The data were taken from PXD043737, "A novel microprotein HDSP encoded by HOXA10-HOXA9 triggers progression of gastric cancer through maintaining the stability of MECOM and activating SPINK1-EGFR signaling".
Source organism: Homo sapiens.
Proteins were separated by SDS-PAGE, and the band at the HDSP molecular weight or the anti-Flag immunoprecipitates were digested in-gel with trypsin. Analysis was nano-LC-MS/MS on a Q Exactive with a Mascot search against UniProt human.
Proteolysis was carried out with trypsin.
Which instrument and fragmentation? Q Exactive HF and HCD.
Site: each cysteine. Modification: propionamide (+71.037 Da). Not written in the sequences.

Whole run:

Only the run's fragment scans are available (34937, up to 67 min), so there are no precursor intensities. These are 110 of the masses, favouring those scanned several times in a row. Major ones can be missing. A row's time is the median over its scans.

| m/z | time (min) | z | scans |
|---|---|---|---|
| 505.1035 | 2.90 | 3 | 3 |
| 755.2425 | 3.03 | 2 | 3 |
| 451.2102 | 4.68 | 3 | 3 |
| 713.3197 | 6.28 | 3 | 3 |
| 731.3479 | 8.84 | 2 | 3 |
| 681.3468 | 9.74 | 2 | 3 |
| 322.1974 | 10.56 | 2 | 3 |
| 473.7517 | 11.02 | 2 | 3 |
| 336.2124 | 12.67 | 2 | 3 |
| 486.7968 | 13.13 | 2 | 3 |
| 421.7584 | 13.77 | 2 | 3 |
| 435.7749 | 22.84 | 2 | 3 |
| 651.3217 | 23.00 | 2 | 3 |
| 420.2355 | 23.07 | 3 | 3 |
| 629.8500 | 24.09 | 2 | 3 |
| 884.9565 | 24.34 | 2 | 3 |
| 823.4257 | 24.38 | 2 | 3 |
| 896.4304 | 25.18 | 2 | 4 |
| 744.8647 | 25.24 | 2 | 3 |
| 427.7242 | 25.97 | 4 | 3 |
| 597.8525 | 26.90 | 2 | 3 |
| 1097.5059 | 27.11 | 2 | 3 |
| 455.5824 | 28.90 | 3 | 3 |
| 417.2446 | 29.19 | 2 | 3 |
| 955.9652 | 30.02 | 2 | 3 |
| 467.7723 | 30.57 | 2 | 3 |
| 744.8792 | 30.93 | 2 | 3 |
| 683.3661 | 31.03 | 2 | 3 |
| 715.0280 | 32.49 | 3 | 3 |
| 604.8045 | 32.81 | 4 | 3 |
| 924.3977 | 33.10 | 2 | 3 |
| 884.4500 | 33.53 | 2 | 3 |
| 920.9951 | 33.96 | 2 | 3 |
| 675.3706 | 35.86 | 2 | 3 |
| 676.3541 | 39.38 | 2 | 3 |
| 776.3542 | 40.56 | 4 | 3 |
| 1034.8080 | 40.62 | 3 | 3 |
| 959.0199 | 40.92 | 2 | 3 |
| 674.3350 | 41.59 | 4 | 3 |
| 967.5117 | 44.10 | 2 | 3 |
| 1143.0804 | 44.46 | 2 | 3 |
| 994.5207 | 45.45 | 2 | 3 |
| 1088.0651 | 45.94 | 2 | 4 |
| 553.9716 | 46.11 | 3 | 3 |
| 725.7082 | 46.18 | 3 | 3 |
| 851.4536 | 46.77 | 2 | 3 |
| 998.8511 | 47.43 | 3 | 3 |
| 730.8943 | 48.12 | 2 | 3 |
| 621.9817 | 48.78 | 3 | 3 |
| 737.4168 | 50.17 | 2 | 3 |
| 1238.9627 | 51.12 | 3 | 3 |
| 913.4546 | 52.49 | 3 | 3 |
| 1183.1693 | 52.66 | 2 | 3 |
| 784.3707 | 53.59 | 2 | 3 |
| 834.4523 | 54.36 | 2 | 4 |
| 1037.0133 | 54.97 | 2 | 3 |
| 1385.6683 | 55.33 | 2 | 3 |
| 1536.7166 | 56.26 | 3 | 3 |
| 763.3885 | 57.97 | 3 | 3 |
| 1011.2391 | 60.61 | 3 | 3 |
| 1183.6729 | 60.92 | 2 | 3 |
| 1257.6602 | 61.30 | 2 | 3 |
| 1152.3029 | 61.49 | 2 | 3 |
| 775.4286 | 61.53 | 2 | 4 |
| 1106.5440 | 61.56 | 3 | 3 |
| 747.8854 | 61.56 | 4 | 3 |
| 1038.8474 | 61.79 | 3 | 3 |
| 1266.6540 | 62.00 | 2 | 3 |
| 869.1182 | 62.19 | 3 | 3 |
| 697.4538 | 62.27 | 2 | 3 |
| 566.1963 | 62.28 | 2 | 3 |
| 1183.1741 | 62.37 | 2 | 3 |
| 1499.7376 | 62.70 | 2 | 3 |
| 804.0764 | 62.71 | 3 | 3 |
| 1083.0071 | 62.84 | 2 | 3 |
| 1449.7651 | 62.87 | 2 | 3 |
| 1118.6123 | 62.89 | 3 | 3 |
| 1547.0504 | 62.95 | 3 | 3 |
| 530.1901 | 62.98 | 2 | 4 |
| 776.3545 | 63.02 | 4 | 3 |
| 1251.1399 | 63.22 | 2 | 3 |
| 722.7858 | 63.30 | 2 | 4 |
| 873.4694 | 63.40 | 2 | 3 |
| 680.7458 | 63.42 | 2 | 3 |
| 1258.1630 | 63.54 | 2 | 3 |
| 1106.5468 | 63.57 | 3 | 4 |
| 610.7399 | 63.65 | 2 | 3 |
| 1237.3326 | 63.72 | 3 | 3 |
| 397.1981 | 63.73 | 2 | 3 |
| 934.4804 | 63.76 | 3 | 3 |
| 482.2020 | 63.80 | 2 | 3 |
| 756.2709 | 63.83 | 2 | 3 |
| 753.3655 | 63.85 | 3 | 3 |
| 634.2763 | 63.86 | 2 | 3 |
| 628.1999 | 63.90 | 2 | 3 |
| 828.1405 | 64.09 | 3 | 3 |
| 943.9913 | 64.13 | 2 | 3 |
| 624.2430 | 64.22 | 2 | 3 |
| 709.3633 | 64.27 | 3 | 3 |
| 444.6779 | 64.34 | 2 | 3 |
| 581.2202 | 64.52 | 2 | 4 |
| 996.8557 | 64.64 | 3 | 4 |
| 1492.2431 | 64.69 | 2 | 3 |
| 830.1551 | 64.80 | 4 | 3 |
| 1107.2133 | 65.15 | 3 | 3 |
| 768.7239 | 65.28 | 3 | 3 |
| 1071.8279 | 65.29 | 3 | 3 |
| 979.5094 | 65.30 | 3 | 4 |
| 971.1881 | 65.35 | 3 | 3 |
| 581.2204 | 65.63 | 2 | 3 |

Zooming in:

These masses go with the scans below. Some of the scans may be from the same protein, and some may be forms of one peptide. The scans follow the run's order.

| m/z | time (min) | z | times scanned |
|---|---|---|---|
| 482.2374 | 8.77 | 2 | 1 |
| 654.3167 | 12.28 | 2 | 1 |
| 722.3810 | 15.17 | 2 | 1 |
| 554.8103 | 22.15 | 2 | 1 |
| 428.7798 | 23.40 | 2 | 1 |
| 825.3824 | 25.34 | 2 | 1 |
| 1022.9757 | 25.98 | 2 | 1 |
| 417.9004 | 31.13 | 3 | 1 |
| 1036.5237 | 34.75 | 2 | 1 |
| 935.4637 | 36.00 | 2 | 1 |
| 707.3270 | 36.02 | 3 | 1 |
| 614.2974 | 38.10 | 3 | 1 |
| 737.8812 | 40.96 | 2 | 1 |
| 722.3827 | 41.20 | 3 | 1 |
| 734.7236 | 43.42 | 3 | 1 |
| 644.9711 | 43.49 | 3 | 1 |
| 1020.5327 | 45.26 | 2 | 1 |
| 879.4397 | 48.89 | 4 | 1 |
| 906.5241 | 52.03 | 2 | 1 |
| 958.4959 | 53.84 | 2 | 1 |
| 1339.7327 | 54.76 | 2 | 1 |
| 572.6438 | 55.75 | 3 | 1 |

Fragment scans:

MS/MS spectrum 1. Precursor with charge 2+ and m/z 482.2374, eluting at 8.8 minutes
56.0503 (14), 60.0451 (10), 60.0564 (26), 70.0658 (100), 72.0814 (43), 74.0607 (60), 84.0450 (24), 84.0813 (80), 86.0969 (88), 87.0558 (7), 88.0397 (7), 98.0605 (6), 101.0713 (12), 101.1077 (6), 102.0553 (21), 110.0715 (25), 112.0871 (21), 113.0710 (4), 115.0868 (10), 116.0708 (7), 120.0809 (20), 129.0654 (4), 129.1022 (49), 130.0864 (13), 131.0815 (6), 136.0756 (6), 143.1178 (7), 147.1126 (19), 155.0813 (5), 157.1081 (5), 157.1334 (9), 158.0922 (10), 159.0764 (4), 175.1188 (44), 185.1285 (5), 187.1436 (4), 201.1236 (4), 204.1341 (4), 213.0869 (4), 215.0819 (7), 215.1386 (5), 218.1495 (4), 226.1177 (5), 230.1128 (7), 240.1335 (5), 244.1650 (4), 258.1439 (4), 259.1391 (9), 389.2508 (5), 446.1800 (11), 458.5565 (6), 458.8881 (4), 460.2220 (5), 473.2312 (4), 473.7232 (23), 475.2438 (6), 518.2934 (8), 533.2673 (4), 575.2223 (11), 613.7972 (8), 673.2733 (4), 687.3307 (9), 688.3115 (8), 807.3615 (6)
Proposed sequence: RCDELTR
Reliability: 0.99
Fragment ions: 74.06 T immonium; 84.05 E-H2O immonium; 86.10 L/I immonium; 88.04 D immonium; 102.06 E immonium; 112.09 R-NH3 immonium; 157.11 y1-H2O; 158.09 y1-NH3; 175.12 y1; 259.14 y2-NH3; 389.25 y3; 446.18 b3; 473.23 p-H2O++; 473.72 p-NH3++; 518.29 y4; 575.22 b4; 688.31 b5; 807.36 y6

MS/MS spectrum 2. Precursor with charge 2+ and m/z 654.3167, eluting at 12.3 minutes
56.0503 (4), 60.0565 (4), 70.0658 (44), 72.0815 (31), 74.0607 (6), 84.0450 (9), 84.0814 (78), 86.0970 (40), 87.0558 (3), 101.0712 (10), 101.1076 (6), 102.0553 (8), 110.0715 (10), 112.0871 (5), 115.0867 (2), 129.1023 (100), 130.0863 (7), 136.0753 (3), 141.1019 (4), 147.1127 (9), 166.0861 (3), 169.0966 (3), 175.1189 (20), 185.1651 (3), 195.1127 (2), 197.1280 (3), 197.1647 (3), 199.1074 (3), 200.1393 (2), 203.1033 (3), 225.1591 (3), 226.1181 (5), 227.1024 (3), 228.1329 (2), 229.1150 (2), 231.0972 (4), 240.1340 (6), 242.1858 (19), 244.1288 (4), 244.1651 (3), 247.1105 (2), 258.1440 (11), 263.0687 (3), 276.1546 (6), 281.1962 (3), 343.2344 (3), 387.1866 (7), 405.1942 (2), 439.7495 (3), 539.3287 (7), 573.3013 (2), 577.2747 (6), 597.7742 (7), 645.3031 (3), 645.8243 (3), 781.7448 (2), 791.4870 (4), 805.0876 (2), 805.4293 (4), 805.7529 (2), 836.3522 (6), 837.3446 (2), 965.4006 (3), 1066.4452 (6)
Proposed sequence: LKTEGSDLCDR
Reliability: 0.99
Fragment ions: 74.06 T immonium; 84.05 E-H2O immonium; 84.08 K-NH3 immonium; 86.10 L/I immonium; 101.11 K immonium; 102.06 E immonium; 112.09 R-NH3 immonium; 175.12 y1; 225.16 b2-NH3; 242.19 b2; 343.23 b3; 577.27 y4; 597.77 y10++; 836.35 y7; 965.40 y8; 1066.45 y9

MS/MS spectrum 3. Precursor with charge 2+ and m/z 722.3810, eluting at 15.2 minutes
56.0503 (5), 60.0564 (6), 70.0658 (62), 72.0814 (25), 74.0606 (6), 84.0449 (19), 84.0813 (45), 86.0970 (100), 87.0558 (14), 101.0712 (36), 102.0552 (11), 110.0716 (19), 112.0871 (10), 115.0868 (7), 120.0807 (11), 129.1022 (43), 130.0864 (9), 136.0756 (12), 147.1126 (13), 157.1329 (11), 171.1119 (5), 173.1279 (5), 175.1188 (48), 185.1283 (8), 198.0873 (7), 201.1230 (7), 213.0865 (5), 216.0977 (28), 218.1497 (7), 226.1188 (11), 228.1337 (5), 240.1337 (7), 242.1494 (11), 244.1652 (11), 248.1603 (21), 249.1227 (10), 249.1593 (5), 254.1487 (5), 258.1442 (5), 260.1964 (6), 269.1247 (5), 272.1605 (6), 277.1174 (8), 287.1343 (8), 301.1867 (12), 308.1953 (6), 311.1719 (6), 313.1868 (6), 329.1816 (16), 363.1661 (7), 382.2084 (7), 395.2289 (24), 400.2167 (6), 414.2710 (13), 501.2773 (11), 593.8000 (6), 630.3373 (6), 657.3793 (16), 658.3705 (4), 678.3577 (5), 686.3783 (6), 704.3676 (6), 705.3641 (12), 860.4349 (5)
Proposed sequence: ALQSLACGKPTQR
Reliability: 0.90
Fragment ions: 70.07 P immonium; 74.06 T immonium; 84.04 Q-NH3 immonium; 84.08 K-NH3 immonium; 86.10 L/I immonium; 101.07 Q immonium; 112.09 R-NH3 immonium; 157.13 a2; 175.12 y1; 185.13 b2; 254.15 int SLA-H2O; 272.16 int SLA; 311.17 int LQS-H2O; 313.19 b3; 329.18 int LQS; 382.21 b4-H2O; 400.22 b4; 501.28 y4; 678.36 y12-NH3++; 860.43 y7

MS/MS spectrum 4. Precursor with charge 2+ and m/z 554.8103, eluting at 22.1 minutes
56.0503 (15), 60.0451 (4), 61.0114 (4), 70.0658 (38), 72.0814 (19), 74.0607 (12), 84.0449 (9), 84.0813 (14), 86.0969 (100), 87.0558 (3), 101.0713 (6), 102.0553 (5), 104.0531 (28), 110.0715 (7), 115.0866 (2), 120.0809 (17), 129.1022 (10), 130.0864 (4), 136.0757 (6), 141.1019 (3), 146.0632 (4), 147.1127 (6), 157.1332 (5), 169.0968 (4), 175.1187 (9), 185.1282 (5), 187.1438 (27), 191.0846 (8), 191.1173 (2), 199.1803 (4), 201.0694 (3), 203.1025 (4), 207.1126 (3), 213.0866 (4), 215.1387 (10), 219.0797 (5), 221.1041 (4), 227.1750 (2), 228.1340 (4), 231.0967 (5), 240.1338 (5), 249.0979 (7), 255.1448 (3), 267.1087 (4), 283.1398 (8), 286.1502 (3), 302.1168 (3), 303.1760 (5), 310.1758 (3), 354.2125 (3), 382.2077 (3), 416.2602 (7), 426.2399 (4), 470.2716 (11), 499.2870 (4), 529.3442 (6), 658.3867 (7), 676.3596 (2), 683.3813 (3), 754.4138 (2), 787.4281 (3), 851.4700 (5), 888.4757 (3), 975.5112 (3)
Proposed sequence: unassigned
Some peaks fit a peptide that may have been co-isolated: MSTEEIIQR, charge 2, m/z 553.78; its peaks: 175.12 y1; 219.08 b2; 303.18 y2; 416.26 y3; 529.34 y4; 658.39 y5; 787.43 y6; 888.48 y7; 975.51 y8

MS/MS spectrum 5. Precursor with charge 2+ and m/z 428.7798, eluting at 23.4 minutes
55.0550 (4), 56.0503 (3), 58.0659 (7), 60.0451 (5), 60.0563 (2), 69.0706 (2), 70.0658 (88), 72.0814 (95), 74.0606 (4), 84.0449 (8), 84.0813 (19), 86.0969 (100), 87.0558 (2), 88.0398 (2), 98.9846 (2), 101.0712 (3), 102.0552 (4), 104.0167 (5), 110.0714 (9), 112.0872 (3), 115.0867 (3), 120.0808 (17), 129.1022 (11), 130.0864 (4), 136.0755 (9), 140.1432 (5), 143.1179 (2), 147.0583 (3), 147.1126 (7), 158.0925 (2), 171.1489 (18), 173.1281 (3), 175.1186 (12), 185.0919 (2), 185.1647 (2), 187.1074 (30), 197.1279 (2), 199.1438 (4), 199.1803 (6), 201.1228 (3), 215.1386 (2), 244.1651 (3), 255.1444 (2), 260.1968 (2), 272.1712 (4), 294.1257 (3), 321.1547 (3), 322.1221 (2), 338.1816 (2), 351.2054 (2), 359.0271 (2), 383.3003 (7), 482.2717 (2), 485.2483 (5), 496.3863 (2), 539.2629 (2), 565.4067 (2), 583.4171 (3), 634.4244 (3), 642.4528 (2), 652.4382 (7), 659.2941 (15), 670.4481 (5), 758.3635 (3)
Proposed sequence: unknown

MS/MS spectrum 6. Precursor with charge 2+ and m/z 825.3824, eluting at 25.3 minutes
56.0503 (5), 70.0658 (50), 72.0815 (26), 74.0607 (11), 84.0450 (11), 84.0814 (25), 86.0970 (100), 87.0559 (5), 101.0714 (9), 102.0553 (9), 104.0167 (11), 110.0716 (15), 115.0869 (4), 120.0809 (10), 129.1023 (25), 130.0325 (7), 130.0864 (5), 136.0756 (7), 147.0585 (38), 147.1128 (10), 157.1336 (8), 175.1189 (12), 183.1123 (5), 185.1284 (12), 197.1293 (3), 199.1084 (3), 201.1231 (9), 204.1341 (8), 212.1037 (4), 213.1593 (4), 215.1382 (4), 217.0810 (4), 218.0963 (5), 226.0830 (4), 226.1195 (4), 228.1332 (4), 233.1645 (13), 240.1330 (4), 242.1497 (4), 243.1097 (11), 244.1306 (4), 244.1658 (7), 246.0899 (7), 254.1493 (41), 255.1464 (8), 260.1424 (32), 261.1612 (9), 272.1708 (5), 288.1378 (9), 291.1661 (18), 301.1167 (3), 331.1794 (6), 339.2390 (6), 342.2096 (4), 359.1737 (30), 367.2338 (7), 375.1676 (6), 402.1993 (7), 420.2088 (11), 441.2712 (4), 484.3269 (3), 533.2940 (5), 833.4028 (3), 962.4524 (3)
Proposed sequence: LACLSEEGNEIESGK
Reliability: 0.99
Fragment ions: 84.05 E-H2O immonium; 84.08 K-NH3 immonium; 86.10 L/I immonium; 87.06 N immonium; 102.06 E immonium; 129.10 y1-H2O; 130.09 y1-NH3; 147.11 y1; 157.13 a2; 185.13 b2; 204.13 y2; 291.17 y3; 301.12 int EGN; 331.18 a3; 359.17 b3; 375.17 int CLS; 402.20 y4-H2O; 420.21 y4; 533.29 y5; 833.40 y8

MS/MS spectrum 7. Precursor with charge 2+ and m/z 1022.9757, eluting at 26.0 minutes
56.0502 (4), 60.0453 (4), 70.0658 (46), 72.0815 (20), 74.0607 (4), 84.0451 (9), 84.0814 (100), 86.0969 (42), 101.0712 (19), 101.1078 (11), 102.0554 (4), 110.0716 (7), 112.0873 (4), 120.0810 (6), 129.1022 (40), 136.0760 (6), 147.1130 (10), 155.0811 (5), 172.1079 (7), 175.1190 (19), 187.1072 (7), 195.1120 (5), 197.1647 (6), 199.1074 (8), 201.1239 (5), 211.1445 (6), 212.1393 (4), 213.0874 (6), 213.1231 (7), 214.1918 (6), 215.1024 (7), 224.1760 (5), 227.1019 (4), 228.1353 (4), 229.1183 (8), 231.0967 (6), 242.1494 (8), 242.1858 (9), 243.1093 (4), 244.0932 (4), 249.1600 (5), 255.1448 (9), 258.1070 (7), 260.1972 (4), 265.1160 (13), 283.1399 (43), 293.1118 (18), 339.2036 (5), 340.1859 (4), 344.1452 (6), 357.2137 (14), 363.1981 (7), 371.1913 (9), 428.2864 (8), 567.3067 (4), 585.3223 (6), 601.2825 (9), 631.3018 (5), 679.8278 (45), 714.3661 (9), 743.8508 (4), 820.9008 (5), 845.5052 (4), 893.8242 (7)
Proposed sequence: KLDVEEPDSANSSFYSTR
Reliability: 0.90
Fragment ions: 60.05 S immonium; 70.07 P immonium; 72.08 V immonium; 74.06 T immonium; 84.05 E-H2O immonium; 84.08 K-NH3 immonium; 86.10 L/I immonium; 101.11 a1; 102.06 E immonium; 112.09 R-NH3 immonium; 120.08 F immonium; 136.08 Y immonium; 175.12 y1; 214.19 a2; 224.18 b2-H2O; 242.19 b2; 339.20 b3-H2O; 340.19 b3-NH3; 344.15 int DVE; 357.21 b3; 363.20 y3; 585.32 b5; 714.37 b6

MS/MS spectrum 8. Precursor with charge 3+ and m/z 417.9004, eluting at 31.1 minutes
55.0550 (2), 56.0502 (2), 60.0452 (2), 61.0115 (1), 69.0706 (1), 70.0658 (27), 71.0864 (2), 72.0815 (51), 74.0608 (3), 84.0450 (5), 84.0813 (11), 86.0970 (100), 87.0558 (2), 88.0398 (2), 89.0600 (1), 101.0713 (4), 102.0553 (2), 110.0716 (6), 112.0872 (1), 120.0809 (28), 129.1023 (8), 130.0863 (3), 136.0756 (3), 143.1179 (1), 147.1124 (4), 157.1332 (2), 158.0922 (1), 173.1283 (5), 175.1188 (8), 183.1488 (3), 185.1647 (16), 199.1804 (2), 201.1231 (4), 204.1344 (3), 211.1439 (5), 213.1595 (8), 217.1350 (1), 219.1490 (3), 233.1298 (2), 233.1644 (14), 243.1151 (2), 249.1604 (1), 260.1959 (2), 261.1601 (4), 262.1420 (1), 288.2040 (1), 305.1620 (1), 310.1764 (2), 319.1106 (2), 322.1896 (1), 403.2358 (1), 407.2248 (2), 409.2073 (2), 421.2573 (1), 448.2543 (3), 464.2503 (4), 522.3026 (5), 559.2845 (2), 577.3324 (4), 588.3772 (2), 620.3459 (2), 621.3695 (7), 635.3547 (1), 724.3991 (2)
Proposed sequence: no confident match

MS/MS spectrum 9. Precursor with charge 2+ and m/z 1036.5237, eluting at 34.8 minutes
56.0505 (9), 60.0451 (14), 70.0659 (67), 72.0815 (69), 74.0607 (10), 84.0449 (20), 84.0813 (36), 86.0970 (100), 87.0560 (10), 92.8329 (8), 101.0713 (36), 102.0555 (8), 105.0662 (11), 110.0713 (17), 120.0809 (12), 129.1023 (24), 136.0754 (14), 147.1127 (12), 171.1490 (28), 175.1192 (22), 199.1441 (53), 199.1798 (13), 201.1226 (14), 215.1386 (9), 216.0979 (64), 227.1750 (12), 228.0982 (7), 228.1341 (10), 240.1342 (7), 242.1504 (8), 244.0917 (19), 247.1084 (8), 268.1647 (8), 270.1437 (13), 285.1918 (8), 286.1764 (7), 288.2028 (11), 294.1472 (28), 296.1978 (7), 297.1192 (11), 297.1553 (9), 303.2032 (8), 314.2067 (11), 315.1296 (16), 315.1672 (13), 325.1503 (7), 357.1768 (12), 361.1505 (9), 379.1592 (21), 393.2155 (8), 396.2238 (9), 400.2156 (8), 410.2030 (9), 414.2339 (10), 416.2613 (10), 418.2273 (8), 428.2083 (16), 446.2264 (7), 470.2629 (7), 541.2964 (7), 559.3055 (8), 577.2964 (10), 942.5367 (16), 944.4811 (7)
Proposed sequence: VVSQYSSLLSPM[+15.9949]SVNAVM[+15.9949]K
Reliability: 0.90
Fragment ions: 60.05 S immonium; 70.07 P immonium; 72.08 V immonium; 84.04 Q-NH3 immonium; 84.08 K-NH3 immonium; 86.10 L/I immonium; 87.06 N immonium; 101.07 Q immonium; 129.10 y1-H2O; 136.08 Y immonium; 147.11 y1; 171.15 a2; 199.14 b2; 268.16 b3-H2O; 286.18 b3; 294.15 y2; 296.20 int SLL-H2O; 297.16 int VSQ-H2O; 314.21 int SLL; 315.17 int VSQ; 361.15 int SQY-H2O; 379.16 int SQY; 393.22 y3; 396.22 b4-H2O; 414.23 b4; 577.30 b5; 944.48 y9-CH4SO

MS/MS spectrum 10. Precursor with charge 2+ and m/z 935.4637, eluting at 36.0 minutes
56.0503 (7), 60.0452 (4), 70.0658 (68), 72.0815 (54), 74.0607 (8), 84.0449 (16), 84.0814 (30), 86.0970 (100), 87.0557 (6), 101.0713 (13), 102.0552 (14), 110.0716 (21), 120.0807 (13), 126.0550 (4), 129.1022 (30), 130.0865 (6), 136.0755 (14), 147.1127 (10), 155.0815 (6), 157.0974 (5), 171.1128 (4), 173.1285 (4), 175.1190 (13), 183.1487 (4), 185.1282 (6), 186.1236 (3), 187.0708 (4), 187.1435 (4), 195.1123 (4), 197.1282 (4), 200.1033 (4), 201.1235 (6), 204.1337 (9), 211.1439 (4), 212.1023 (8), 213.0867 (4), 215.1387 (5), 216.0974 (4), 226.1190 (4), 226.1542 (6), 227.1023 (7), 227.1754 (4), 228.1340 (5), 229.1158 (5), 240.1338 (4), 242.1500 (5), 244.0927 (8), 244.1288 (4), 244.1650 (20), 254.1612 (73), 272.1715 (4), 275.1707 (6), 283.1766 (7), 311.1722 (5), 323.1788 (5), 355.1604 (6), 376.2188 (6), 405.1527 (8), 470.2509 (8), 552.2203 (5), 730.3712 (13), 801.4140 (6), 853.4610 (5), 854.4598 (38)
Proposed sequence: VGEGPGVCWLAPEQTAGK
Reliability: 0.90
Fragment ions: 70.07 P immonium; 72.08 V immonium; 74.06 T immonium; 84.04 E-H2O immonium; 84.08 K-NH3 immonium; 86.10 L/I immonium; 101.07 Q immonium; 102.06 E immonium; 129.10 a2; 130.09 y1-NH3; 147.11 y1; 157.10 b2; 186.12 y2-H2O; 204.13 y2; 212.10 int GPG; 244.09 int GEG; 275.17 y3; 311.17 int GPGV; 355.16 int PEQ; 376.22 y4; 730.37 y7; 801.41 y8

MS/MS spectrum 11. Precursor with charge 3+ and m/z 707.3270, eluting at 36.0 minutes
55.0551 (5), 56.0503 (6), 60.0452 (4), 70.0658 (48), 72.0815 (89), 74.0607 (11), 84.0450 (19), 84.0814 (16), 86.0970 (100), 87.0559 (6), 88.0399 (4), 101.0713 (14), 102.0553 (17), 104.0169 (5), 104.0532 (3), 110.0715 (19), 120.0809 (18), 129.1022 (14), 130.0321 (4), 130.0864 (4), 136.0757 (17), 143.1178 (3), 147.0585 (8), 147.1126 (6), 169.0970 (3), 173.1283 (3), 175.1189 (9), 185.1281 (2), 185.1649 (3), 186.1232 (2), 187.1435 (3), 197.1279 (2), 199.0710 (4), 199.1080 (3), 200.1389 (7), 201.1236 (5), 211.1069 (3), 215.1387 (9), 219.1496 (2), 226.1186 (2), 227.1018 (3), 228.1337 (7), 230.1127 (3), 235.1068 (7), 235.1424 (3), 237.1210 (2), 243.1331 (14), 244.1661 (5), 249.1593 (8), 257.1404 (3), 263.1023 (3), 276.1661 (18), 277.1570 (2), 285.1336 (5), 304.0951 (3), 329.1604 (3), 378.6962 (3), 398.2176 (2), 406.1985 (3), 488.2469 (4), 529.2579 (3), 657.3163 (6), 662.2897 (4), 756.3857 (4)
Proposed sequence: HFIMQVVCEATQCPDTR
Reliability: 0.99
Fragment ions: 70.07 P immonium; 72.08 V immonium; 74.06 T immonium; 84.05 E-H2O immonium; 86.10 L/I immonium; 88.04 D immonium; 101.07 Q immonium; 102.06 E immonium; 104.05 M immonium; 110.07 H immonium; 120.08 F immonium; 175.12 y1; 200.14 int QV-CO; 228.13 int QV; 230.11 int TQ; 257.14 a2; 276.17 y2; 285.13 b2; 304.10 int CE; 329.16 b5++; 378.70 b6++; 398.22 b3; 488.25 y4; 529.26 b4; 657.32 b5; 662.29 y5; 756.39 b6

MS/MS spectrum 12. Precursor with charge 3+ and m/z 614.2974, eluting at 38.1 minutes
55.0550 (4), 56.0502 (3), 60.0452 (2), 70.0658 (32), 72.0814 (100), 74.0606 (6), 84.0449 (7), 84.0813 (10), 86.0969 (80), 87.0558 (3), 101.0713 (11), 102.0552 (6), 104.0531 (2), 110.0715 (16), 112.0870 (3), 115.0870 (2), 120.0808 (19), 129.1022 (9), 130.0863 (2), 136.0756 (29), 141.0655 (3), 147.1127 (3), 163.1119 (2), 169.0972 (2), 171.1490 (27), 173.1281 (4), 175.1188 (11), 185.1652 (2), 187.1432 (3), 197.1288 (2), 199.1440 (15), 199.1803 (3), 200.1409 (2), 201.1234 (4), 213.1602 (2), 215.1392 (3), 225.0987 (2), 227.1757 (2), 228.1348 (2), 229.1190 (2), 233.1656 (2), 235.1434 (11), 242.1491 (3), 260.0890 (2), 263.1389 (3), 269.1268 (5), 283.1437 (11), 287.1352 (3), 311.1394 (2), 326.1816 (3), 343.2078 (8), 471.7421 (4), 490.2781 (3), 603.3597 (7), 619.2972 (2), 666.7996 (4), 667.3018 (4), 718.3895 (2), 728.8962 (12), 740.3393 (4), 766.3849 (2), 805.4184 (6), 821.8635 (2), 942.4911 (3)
Proposed sequence: VVYFGDSMHSDIFPAR
Reliability: 0.99
Fragment ions: 60.05 S immonium; 70.07 P immonium; 72.08 V immonium; 86.10 L/I immonium; 104.05 M immonium; 110.07 H immonium; 112.09 R-NH3 immonium; 120.08 F immonium; 136.08 Y immonium; 169.10 int PA; 171.15 a2; 175.12 y1; 199.14 b2; 201.12 int DI-CO; 225.10 int HS; 229.12 int DI; 235.14 int VY-CO; 260.09 int GDS; 263.14 int VY; 283.14 int YF-CO; 311.14 int YF; 326.18 y3-NH3; 343.21 y3; 471.74 y8++; 490.28 y4; 603.36 y5; 666.80 y12++; 667.30 b12-H2O++; 718.39 y6; 740.34 y13++; 805.42 y7; 821.86 y14++; 942.49 y8

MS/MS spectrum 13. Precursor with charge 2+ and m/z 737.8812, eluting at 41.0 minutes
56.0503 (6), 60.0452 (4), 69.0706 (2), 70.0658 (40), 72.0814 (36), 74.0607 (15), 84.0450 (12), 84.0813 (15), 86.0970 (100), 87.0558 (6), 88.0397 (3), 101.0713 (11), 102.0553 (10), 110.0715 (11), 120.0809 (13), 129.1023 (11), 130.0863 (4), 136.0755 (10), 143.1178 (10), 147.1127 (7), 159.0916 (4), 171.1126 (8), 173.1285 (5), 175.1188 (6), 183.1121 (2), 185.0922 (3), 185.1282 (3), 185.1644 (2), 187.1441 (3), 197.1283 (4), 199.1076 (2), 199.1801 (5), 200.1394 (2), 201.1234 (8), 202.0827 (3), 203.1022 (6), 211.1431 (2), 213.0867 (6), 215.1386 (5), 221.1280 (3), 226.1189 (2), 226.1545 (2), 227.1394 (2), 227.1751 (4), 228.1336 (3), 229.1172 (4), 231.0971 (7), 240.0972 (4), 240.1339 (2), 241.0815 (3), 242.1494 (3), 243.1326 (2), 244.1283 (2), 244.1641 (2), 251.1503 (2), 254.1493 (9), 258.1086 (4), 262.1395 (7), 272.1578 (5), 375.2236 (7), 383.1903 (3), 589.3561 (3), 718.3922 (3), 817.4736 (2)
Proposed sequence: GLTEQEVETILDK
Reliability: 0.99
Fragment ions: 72.08 V immonium; 74.06 T immonium; 84.05 E-H2O immonium; 84.08 K-NH3 immonium; 86.10 L/I immonium; 88.04 D immonium; 101.07 Q immonium; 102.06 E immonium; 129.10 y1-H2O; 130.09 y1-NH3; 143.12 a2; 147.11 y1; 171.11 b2; 187.14 int LT-CO; 197.13 int LT-H2O; 199.18 int IL-CO; 201.12 int EV-CO; 203.10 int TE-CO; 213.09 int TE-H2O; 215.14 int LT; 227.18 int IL; 229.12 int EV; 231.10 int TE; 240.10 int EQ-H2O; 244.13 y2-H2O; 244.16 a3; 254.15 b3-H2O; 258.11 int EQ; 262.14 y2; 272.16 b3; 375.22 y3; 383.19 b4-H2O; 589.36 y5; 718.39 y6; 817.47 y7

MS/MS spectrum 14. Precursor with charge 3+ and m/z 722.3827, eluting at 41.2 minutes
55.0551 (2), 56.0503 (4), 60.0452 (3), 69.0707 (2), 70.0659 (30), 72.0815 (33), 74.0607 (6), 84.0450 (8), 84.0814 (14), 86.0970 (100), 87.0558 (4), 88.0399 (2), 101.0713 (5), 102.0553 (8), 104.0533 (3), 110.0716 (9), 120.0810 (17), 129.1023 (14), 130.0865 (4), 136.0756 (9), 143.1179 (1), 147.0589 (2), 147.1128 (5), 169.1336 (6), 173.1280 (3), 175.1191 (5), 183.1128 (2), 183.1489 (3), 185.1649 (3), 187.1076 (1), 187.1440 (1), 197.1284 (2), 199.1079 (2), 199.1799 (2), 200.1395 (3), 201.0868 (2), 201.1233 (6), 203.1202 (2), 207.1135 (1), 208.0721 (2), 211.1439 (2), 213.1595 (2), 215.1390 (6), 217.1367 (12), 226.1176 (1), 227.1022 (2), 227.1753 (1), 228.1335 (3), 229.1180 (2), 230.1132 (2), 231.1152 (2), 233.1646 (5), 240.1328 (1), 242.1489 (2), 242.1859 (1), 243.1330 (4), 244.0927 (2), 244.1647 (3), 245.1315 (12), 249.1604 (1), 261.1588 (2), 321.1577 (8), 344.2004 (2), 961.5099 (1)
Proposed sequence: IMVIKDIEREDIEFICK
Reliability: 0.90
Fragment ions: 72.08 V immonium; 74.06 y1++; 84.05 E-H2O immonium; 84.08 K-NH3 immonium; 86.10 L/I immonium; 88.04 D immonium; 102.06 E immonium; 104.05 M immonium; 120.08 F immonium; 129.10 y1-H2O; 130.09 y1-NH3; 147.11 y1; 185.16 int VI-CO; 201.12 int DI-CO; 203.12 int MV-CO; 213.16 int VI; 215.14 int IE-CO; 217.14 a2; 229.12 int DI; 231.12 int MV; 233.16 int FI-CO; 242.19 int IK; 243.13 int IE; 245.13 b2; 261.16 int FI; 321.16 y2; 344.20 b3

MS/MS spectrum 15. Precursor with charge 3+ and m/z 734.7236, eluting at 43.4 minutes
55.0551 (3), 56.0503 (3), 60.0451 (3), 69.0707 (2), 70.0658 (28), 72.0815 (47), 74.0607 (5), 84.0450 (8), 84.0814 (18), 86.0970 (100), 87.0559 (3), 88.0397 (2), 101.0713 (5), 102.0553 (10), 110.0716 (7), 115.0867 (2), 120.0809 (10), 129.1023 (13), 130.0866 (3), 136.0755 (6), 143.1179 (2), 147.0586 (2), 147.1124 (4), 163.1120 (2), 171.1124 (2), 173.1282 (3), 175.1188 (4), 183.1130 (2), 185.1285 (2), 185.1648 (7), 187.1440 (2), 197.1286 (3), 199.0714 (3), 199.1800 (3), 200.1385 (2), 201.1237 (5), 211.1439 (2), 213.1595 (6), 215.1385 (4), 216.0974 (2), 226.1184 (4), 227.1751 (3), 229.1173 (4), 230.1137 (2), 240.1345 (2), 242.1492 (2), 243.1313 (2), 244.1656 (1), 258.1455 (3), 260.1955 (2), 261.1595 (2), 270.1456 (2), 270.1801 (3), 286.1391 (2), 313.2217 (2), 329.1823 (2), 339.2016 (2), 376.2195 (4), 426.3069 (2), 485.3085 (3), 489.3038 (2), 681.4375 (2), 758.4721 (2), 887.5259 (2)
Proposed sequence: KLGGTIDDCELVEGLVLTQK
Reliability: 0.90
Fragment ions: 72.08 V immonium; 74.06 y1++; 84.05 E-H2O immonium; 84.08 K-NH3 immonium; 86.10 L/I immonium; 88.04 D immonium; 101.07 Q immonium; 102.06 E immonium; 129.10 y1-H2O; 130.09 y1-NH3; 143.12 int LG-CO; 147.11 y1; 171.11 int LG; 185.16 int LV-CO; 187.14 int TI-CO; 197.13 int TI-H2O; 201.12 int ID-CO; 213.16 int LV; 215.14 int TI; 216.10 int GGT; 229.12 int ID; 230.11 int TQ; 258.15 y2-NH3; 270.18 int GLV; 286.14 int VEG; 329.18 int LGGT; 339.20 b4-NH3; 376.22 y3; 489.30 y4; 758.47 y7; 887.53 y8

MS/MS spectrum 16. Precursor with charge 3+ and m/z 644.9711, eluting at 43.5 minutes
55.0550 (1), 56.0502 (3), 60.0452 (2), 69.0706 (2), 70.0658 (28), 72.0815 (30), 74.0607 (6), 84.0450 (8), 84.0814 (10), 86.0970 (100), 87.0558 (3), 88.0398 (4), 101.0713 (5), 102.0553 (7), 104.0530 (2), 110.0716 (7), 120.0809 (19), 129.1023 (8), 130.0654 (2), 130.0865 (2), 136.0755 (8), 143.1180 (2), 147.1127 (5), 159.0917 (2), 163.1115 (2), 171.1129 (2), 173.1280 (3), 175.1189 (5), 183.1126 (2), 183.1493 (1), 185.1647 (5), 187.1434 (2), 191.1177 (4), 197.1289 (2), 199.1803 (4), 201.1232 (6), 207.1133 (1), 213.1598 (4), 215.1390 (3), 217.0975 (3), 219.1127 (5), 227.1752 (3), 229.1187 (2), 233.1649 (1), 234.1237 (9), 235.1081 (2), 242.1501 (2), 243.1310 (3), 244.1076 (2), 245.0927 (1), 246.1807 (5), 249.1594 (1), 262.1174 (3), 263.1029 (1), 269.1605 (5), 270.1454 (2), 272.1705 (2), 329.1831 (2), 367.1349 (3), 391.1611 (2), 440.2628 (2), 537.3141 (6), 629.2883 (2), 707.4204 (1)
Proposed sequence: NFEATLGWLQEHACSR
Reliability: 0.90
Fragment ions: 60.05 S immonium; 74.06 T immonium; 84.05 E-H2O immonium; 86.10 L/I immonium; 87.06 a1; 101.07 Q immonium; 102.06 E immonium; 110.07 H immonium; 120.08 F immonium; 143.12 int LG-CO; 159.09 W immonium; 171.11 int LG; 175.12 y1; 187.14 int TL-CO; 197.13 int TL-H2O; 215.14 int TL; 234.12 a2; 242.15 int LQ; 244.11 b2-H2O; 245.09 b2-NH3; 262.12 b2; 391.16 b3; 629.29 y10++
Probably mixed in: DNHLLGTFDLTGIPPAPR, charge 3, m/z 645.34; its peaks: 272.17 y2; 367.13 b3; 440.26 y4; 537.31 y5; 707.42 y7

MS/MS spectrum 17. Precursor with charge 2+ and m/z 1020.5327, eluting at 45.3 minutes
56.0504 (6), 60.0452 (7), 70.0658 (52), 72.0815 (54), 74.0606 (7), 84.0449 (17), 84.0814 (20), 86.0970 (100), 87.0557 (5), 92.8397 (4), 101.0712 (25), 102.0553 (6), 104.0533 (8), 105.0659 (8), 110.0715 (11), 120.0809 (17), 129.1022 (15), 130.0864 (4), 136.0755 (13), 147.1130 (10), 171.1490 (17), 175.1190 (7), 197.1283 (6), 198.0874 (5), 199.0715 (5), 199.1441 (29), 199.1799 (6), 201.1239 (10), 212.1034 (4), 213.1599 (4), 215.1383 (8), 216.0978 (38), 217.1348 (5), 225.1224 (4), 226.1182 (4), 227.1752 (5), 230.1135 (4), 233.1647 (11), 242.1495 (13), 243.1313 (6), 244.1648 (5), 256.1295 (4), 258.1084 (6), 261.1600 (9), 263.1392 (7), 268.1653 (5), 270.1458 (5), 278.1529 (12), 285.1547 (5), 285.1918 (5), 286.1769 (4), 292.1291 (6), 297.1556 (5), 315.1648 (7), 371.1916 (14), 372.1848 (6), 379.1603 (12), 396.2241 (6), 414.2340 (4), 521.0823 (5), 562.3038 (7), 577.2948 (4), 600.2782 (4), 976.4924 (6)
Relative to scan 9, the neutral mass is about 31.98 Da lighter. The peaks in common include scan 9's b2, b3, b4, b5 and y1.
Proposed sequence: VVSQYSSLLSPMSVNAVMK
Reliability: 0.90
Fragment ions: 60.05 S immonium; 70.07 P immonium; 72.08 V immonium; 84.04 Q-NH3 immonium; 84.08 K-NH3 immonium; 86.10 L/I immonium; 87.06 N immonium; 101.07 Q immonium; 104.05 M immonium; 129.10 y1-H2O; 130.09 y1-NH3; 136.08 Y immonium; 147.11 y1; 171.15 a2; 198.09 int SQ-H2O; 199.14 b2; 199.18 int LL-CO; 201.12 int SL; 216.10 int SQ; 227.18 int LL; 268.17 b3-H2O; 278.15 y2; 285.15 int VNA; 286.18 b3; 292.13 int QY; 297.16 int VSQ-H2O; 315.16 int VSQ; 372.18 int SVNA; 379.16 int SQY; 396.22 b4-H2O; 414.23 b4; 562.30 y5; 577.29 b5; 600.28 int PMSVNA; 976.49 y9

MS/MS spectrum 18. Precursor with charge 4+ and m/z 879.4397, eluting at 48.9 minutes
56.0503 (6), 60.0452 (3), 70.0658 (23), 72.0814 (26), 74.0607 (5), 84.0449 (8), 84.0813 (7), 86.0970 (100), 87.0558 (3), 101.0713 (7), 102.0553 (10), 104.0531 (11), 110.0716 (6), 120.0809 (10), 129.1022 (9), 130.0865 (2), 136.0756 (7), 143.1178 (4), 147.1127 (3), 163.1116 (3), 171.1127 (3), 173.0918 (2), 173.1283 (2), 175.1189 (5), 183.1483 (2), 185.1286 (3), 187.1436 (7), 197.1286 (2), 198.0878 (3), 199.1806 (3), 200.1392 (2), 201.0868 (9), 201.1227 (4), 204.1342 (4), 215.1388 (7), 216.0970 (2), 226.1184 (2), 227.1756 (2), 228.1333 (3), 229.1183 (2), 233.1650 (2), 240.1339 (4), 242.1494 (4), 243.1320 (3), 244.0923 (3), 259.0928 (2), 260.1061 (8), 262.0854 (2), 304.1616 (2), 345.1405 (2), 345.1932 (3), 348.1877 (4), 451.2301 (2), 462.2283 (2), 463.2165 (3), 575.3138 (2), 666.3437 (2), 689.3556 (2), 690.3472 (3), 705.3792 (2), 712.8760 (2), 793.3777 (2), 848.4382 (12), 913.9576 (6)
Proposed sequence: TIGTKPVAHIDQFTADMLGSAELAEEVNLNGSGK via the M+1 peak
Reliability: 0.45
Other possibilities: TIGTKPVAHIDQFTADMLGSAELAEEVN[+0.9840]LNGSGK, 0.20; TIGTKPVAHIDQFTADMLGSAELAEEVNLN[+0.9840]GSGK, 0.10
Fragment ions for the leading candidate: 60.05 S immonium; 70.07 P immonium; 72.08 V immonium; 74.06 y1++; 84.04 E-H2O immonium; 84.08 K-NH3 immonium; 86.10 L/I immonium; 87.06 N immonium; 101.07 Q immonium; 102.06 E immonium; 104.05 M immonium; 110.07 H immonium; 120.08 F immonium; 129.10 y1-H2O; 130.09 y1-NH3; 143.12 int IG-CO; 147.11 y1; 171.11 int IG; 173.09 int TA; 185.13 int LA; 187.14 a2; 197.13 b2-H2O; 198.09 int GSA-H2O; 200.14 int NL-CO; 201.09 int AE; 201.12 int ID-CO; 204.13 y2; 215.14 b2; 216.10 int GSA; 228.13 int NL; 229.12 int ID; 242.15 b5-H2O++; 243.13 int EL; 244.09 int DQ; 259.09 int EE; 345.14 int GSAE; 348.19 y4; 462.23 y5; 575.31 y6; 666.34 b19+++; 689.36 y7; 848.44 b16++; 913.96 b17++

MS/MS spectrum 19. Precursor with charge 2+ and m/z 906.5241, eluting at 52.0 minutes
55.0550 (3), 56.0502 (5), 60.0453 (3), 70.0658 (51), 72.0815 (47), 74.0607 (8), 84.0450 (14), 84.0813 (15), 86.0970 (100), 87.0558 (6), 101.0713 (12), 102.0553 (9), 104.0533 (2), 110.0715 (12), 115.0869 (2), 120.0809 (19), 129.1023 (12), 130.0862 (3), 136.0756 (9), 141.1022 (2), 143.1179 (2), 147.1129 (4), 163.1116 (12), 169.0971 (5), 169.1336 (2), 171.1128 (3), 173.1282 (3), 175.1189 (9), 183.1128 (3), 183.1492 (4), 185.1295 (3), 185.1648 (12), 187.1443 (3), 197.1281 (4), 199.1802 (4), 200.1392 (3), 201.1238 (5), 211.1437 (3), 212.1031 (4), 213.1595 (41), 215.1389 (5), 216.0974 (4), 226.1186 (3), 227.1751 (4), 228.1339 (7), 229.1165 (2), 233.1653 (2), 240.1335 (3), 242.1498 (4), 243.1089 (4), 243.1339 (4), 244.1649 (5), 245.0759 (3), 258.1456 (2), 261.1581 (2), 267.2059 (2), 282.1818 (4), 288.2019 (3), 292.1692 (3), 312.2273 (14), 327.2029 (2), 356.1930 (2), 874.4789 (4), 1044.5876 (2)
Proposed sequence: VLVLNQTGITWAEVLR
Reliability: 0.90
Fragment ions: 72.08 V immonium; 74.06 T immonium; 84.05 E-H2O immonium; 86.10 L/I immonium; 87.06 N immonium; 101.07 Q immonium; 102.06 E immonium; 143.12 int GI-CO; 171.11 int GI; 175.12 y1; 185.16 a2; 187.14 int IT-CO; 197.13 int IT-H2O; 200.14 int LN-CO; 201.12 int EV-CO; 213.16 b2; 215.14 int IT; 228.13 int LN; 229.12 int EV; 243.11 int NQ; 288.20 y2; 312.23 b3; 327.20 int VLN; 356.19 int LNQ; 874.48 y7; 1044.59 y9

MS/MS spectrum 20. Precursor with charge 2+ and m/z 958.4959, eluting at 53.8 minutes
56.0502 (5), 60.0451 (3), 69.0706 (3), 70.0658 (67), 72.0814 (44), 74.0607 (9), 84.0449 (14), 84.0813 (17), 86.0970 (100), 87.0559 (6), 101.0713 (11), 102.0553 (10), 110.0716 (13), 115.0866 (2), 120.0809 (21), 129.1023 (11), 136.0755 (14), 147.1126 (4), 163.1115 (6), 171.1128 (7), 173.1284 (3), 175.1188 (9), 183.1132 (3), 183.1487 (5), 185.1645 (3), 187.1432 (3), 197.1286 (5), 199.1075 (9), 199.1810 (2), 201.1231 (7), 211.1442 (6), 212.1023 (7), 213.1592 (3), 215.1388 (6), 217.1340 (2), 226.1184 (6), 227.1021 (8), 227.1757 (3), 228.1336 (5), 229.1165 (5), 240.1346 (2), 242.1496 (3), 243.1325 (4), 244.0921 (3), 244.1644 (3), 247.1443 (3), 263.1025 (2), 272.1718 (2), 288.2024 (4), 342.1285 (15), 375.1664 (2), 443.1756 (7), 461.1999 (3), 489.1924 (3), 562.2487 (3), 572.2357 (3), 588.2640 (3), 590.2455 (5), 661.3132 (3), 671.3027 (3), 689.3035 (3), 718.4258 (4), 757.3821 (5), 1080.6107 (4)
Proposed sequence: TPEDFVFPLLPNEELR
Reliability: 0.99
Fragment ions: 70.07 P immonium; 72.08 V immonium; 74.06 a1; 84.04 E-H2O immonium; 86.10 L/I immonium; 87.06 N immonium; 102.06 E immonium; 120.08 F immonium; 171.11 a2; 175.12 y1; 183.15 int PL-CO; 199.11 b2; 199.18 int LL-CO; 211.14 int PL; 212.10 int PN; 215.14 int EL-CO; 227.10 int PE; 227.18 int LL; 243.13 int EL; 244.09 int NE; 247.14 int FV; 263.10 int DF; 288.20 y2; 342.13 int PED; 443.18 b4; 562.25 a5; 572.24 b5-H2O; 588.26 int PEDFV; 590.25 b5; 671.30 b6-H2O; 757.38 y6; 1080.61 y9

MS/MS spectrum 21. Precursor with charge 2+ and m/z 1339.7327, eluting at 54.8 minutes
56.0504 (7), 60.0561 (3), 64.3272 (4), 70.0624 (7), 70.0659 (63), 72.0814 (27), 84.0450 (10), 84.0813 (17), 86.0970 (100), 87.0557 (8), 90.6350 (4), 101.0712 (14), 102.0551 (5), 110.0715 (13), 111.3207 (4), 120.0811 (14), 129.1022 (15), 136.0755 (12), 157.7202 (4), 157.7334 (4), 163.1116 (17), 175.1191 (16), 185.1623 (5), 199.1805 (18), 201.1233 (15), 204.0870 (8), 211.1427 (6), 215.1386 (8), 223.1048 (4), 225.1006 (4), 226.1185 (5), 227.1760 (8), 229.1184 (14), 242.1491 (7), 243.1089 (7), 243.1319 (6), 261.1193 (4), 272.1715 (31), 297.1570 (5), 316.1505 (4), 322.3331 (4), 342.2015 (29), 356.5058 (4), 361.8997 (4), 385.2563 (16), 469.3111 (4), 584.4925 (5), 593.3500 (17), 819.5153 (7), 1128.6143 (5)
Proposed sequence: LLDLSSNQLIDENQLYLIAHLPR
Reliability: 0.90
Fragment ions: 70.07 P immonium; 84.05 E-H2O immonium; 86.10 L/I immonium; 87.06 N immonium; 101.07 Q immonium; 102.06 E immonium; 110.07 H immonium; 136.08 Y immonium; 175.12 y1; 199.18 a2; 201.12 int LS; 211.14 int LP; 227.18 b2; 229.12 int LD; 242.15 int QL; 243.11 int NQ; 272.17 y2; 316.15 int DLS; 342.20 b3; 385.26 y3; 593.35 y5; 819.52 y7

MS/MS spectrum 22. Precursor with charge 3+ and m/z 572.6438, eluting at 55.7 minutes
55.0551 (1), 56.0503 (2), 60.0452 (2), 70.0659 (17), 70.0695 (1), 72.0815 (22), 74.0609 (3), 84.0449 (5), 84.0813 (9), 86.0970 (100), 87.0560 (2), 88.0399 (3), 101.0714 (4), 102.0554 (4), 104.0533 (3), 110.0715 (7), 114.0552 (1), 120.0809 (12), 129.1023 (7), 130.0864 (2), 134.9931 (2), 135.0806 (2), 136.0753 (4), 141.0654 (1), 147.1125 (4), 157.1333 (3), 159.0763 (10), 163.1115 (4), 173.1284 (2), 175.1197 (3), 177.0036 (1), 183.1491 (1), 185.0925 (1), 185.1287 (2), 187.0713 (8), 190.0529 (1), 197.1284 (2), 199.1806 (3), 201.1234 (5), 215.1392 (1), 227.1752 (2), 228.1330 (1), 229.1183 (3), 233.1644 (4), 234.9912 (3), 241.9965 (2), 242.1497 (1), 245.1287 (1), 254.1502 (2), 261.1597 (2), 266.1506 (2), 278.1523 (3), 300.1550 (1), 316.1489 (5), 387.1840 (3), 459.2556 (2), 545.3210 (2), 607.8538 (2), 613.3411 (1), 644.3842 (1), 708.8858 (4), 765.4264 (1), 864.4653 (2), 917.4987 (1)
Proposed sequence: DALSDLALHFLNKMK
Reliability: 0.99
Fragment ions: 60.05 S immonium; 74.06 y1++; 84.08 K-NH3 immonium; 86.10 L/I immonium; 87.06 N immonium; 88.04 a1; 104.05 M immonium; 110.07 H immonium; 120.08 F immonium; 129.10 y1-H2O; 130.09 y1-NH3; 147.11 y1; 157.13 int AL-CO; 159.08 a2; 173.13 int LS-CO; 185.13 int AL; 187.07 b2; 201.12 int LS; 228.13 int LN; 229.12 int DL; 233.16 int FL-CO; 261.16 int FL; 278.15 y2; 300.16 b3; 316.15 int LSD; 387.18 b4; 459.26 y7++; 607.85 y10++; 708.89 y12++; 765.43 y13++; 917.50 y7

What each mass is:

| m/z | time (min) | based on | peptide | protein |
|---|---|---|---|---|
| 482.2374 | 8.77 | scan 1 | RCDELTR | DDX5 |
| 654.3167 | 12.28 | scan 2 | LKTEGSDLCDR | RPN1 |
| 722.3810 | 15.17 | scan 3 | ALQSLACGKPTQR | CUL3 |
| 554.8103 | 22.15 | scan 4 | unknown | - |
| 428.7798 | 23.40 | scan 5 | unknown | - |
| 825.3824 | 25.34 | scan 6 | LACLSEEGNEIESGK | DIS3 |
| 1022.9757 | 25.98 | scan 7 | KLDVEEPDSANSSFYSTR | NUMA1 |
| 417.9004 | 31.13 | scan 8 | unknown | - |
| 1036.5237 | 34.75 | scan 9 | VVSQYSSLLSPM[+15.9949]SVNAVM[+15.9949]K | CCT4 |
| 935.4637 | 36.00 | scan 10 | VGEGPGVCWLAPEQTAGK | RNPEP |
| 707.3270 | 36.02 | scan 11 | HFIMQVVCEATQCPDTR | KPNB1 |
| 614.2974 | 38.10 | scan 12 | VVYFGDSMHSDIFPAR | NT5DC1 |
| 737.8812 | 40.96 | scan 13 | GLTEQEVETILDK | CUL3 |
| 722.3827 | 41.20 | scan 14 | IMVIKDIEREDIEFICK | CCT4 |
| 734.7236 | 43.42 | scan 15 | KLGGTIDDCELVEGLVLTQK | CCT4 |
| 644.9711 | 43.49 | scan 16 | NFEATLGWLQEHACSR | LARS1 |
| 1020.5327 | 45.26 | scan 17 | VVSQYSSLLSPMSVNAVMK | CCT4 |
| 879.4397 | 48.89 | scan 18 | TIGTKPVAHIDQFTADMLGSAELAEEVNLNGSGK via the M+1 peak (only a guess) | CCT4, if the peptide is right |
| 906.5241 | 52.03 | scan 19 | VLVLNQTGITWAEVLR | TBCE |
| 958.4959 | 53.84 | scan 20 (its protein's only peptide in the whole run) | TPEDFVFPLLPNEELR | ARIH2 (rests on one peptide) |
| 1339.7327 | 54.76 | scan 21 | LLDLSSNQLIDENQLYLIAHLPR | TBCE |
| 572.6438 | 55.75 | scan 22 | DALSDLALHFLNKMK | CCT4 |

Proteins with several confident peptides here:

- Scans 3 and 13: 2 peptides of Cullin-3 (CUL3, Q13618). These scans cover residues 402-414 and 630-642 of its 768 residues.
- Scans 9, 14, 15, 17 and 22: 4 peptides of T-complex protein 1 subunit delta (CCT4, P50991). These scans cover residues 175-193, 213-232 and 307-338 of its 539 residues. Scan 18 may belong here too.
- Scans 19 and 21: 2 peptides of Tubulin-specific chaperone E (TBCE, Q15813). These scans cover residues 208-223 and 256-278 of its 527 residues.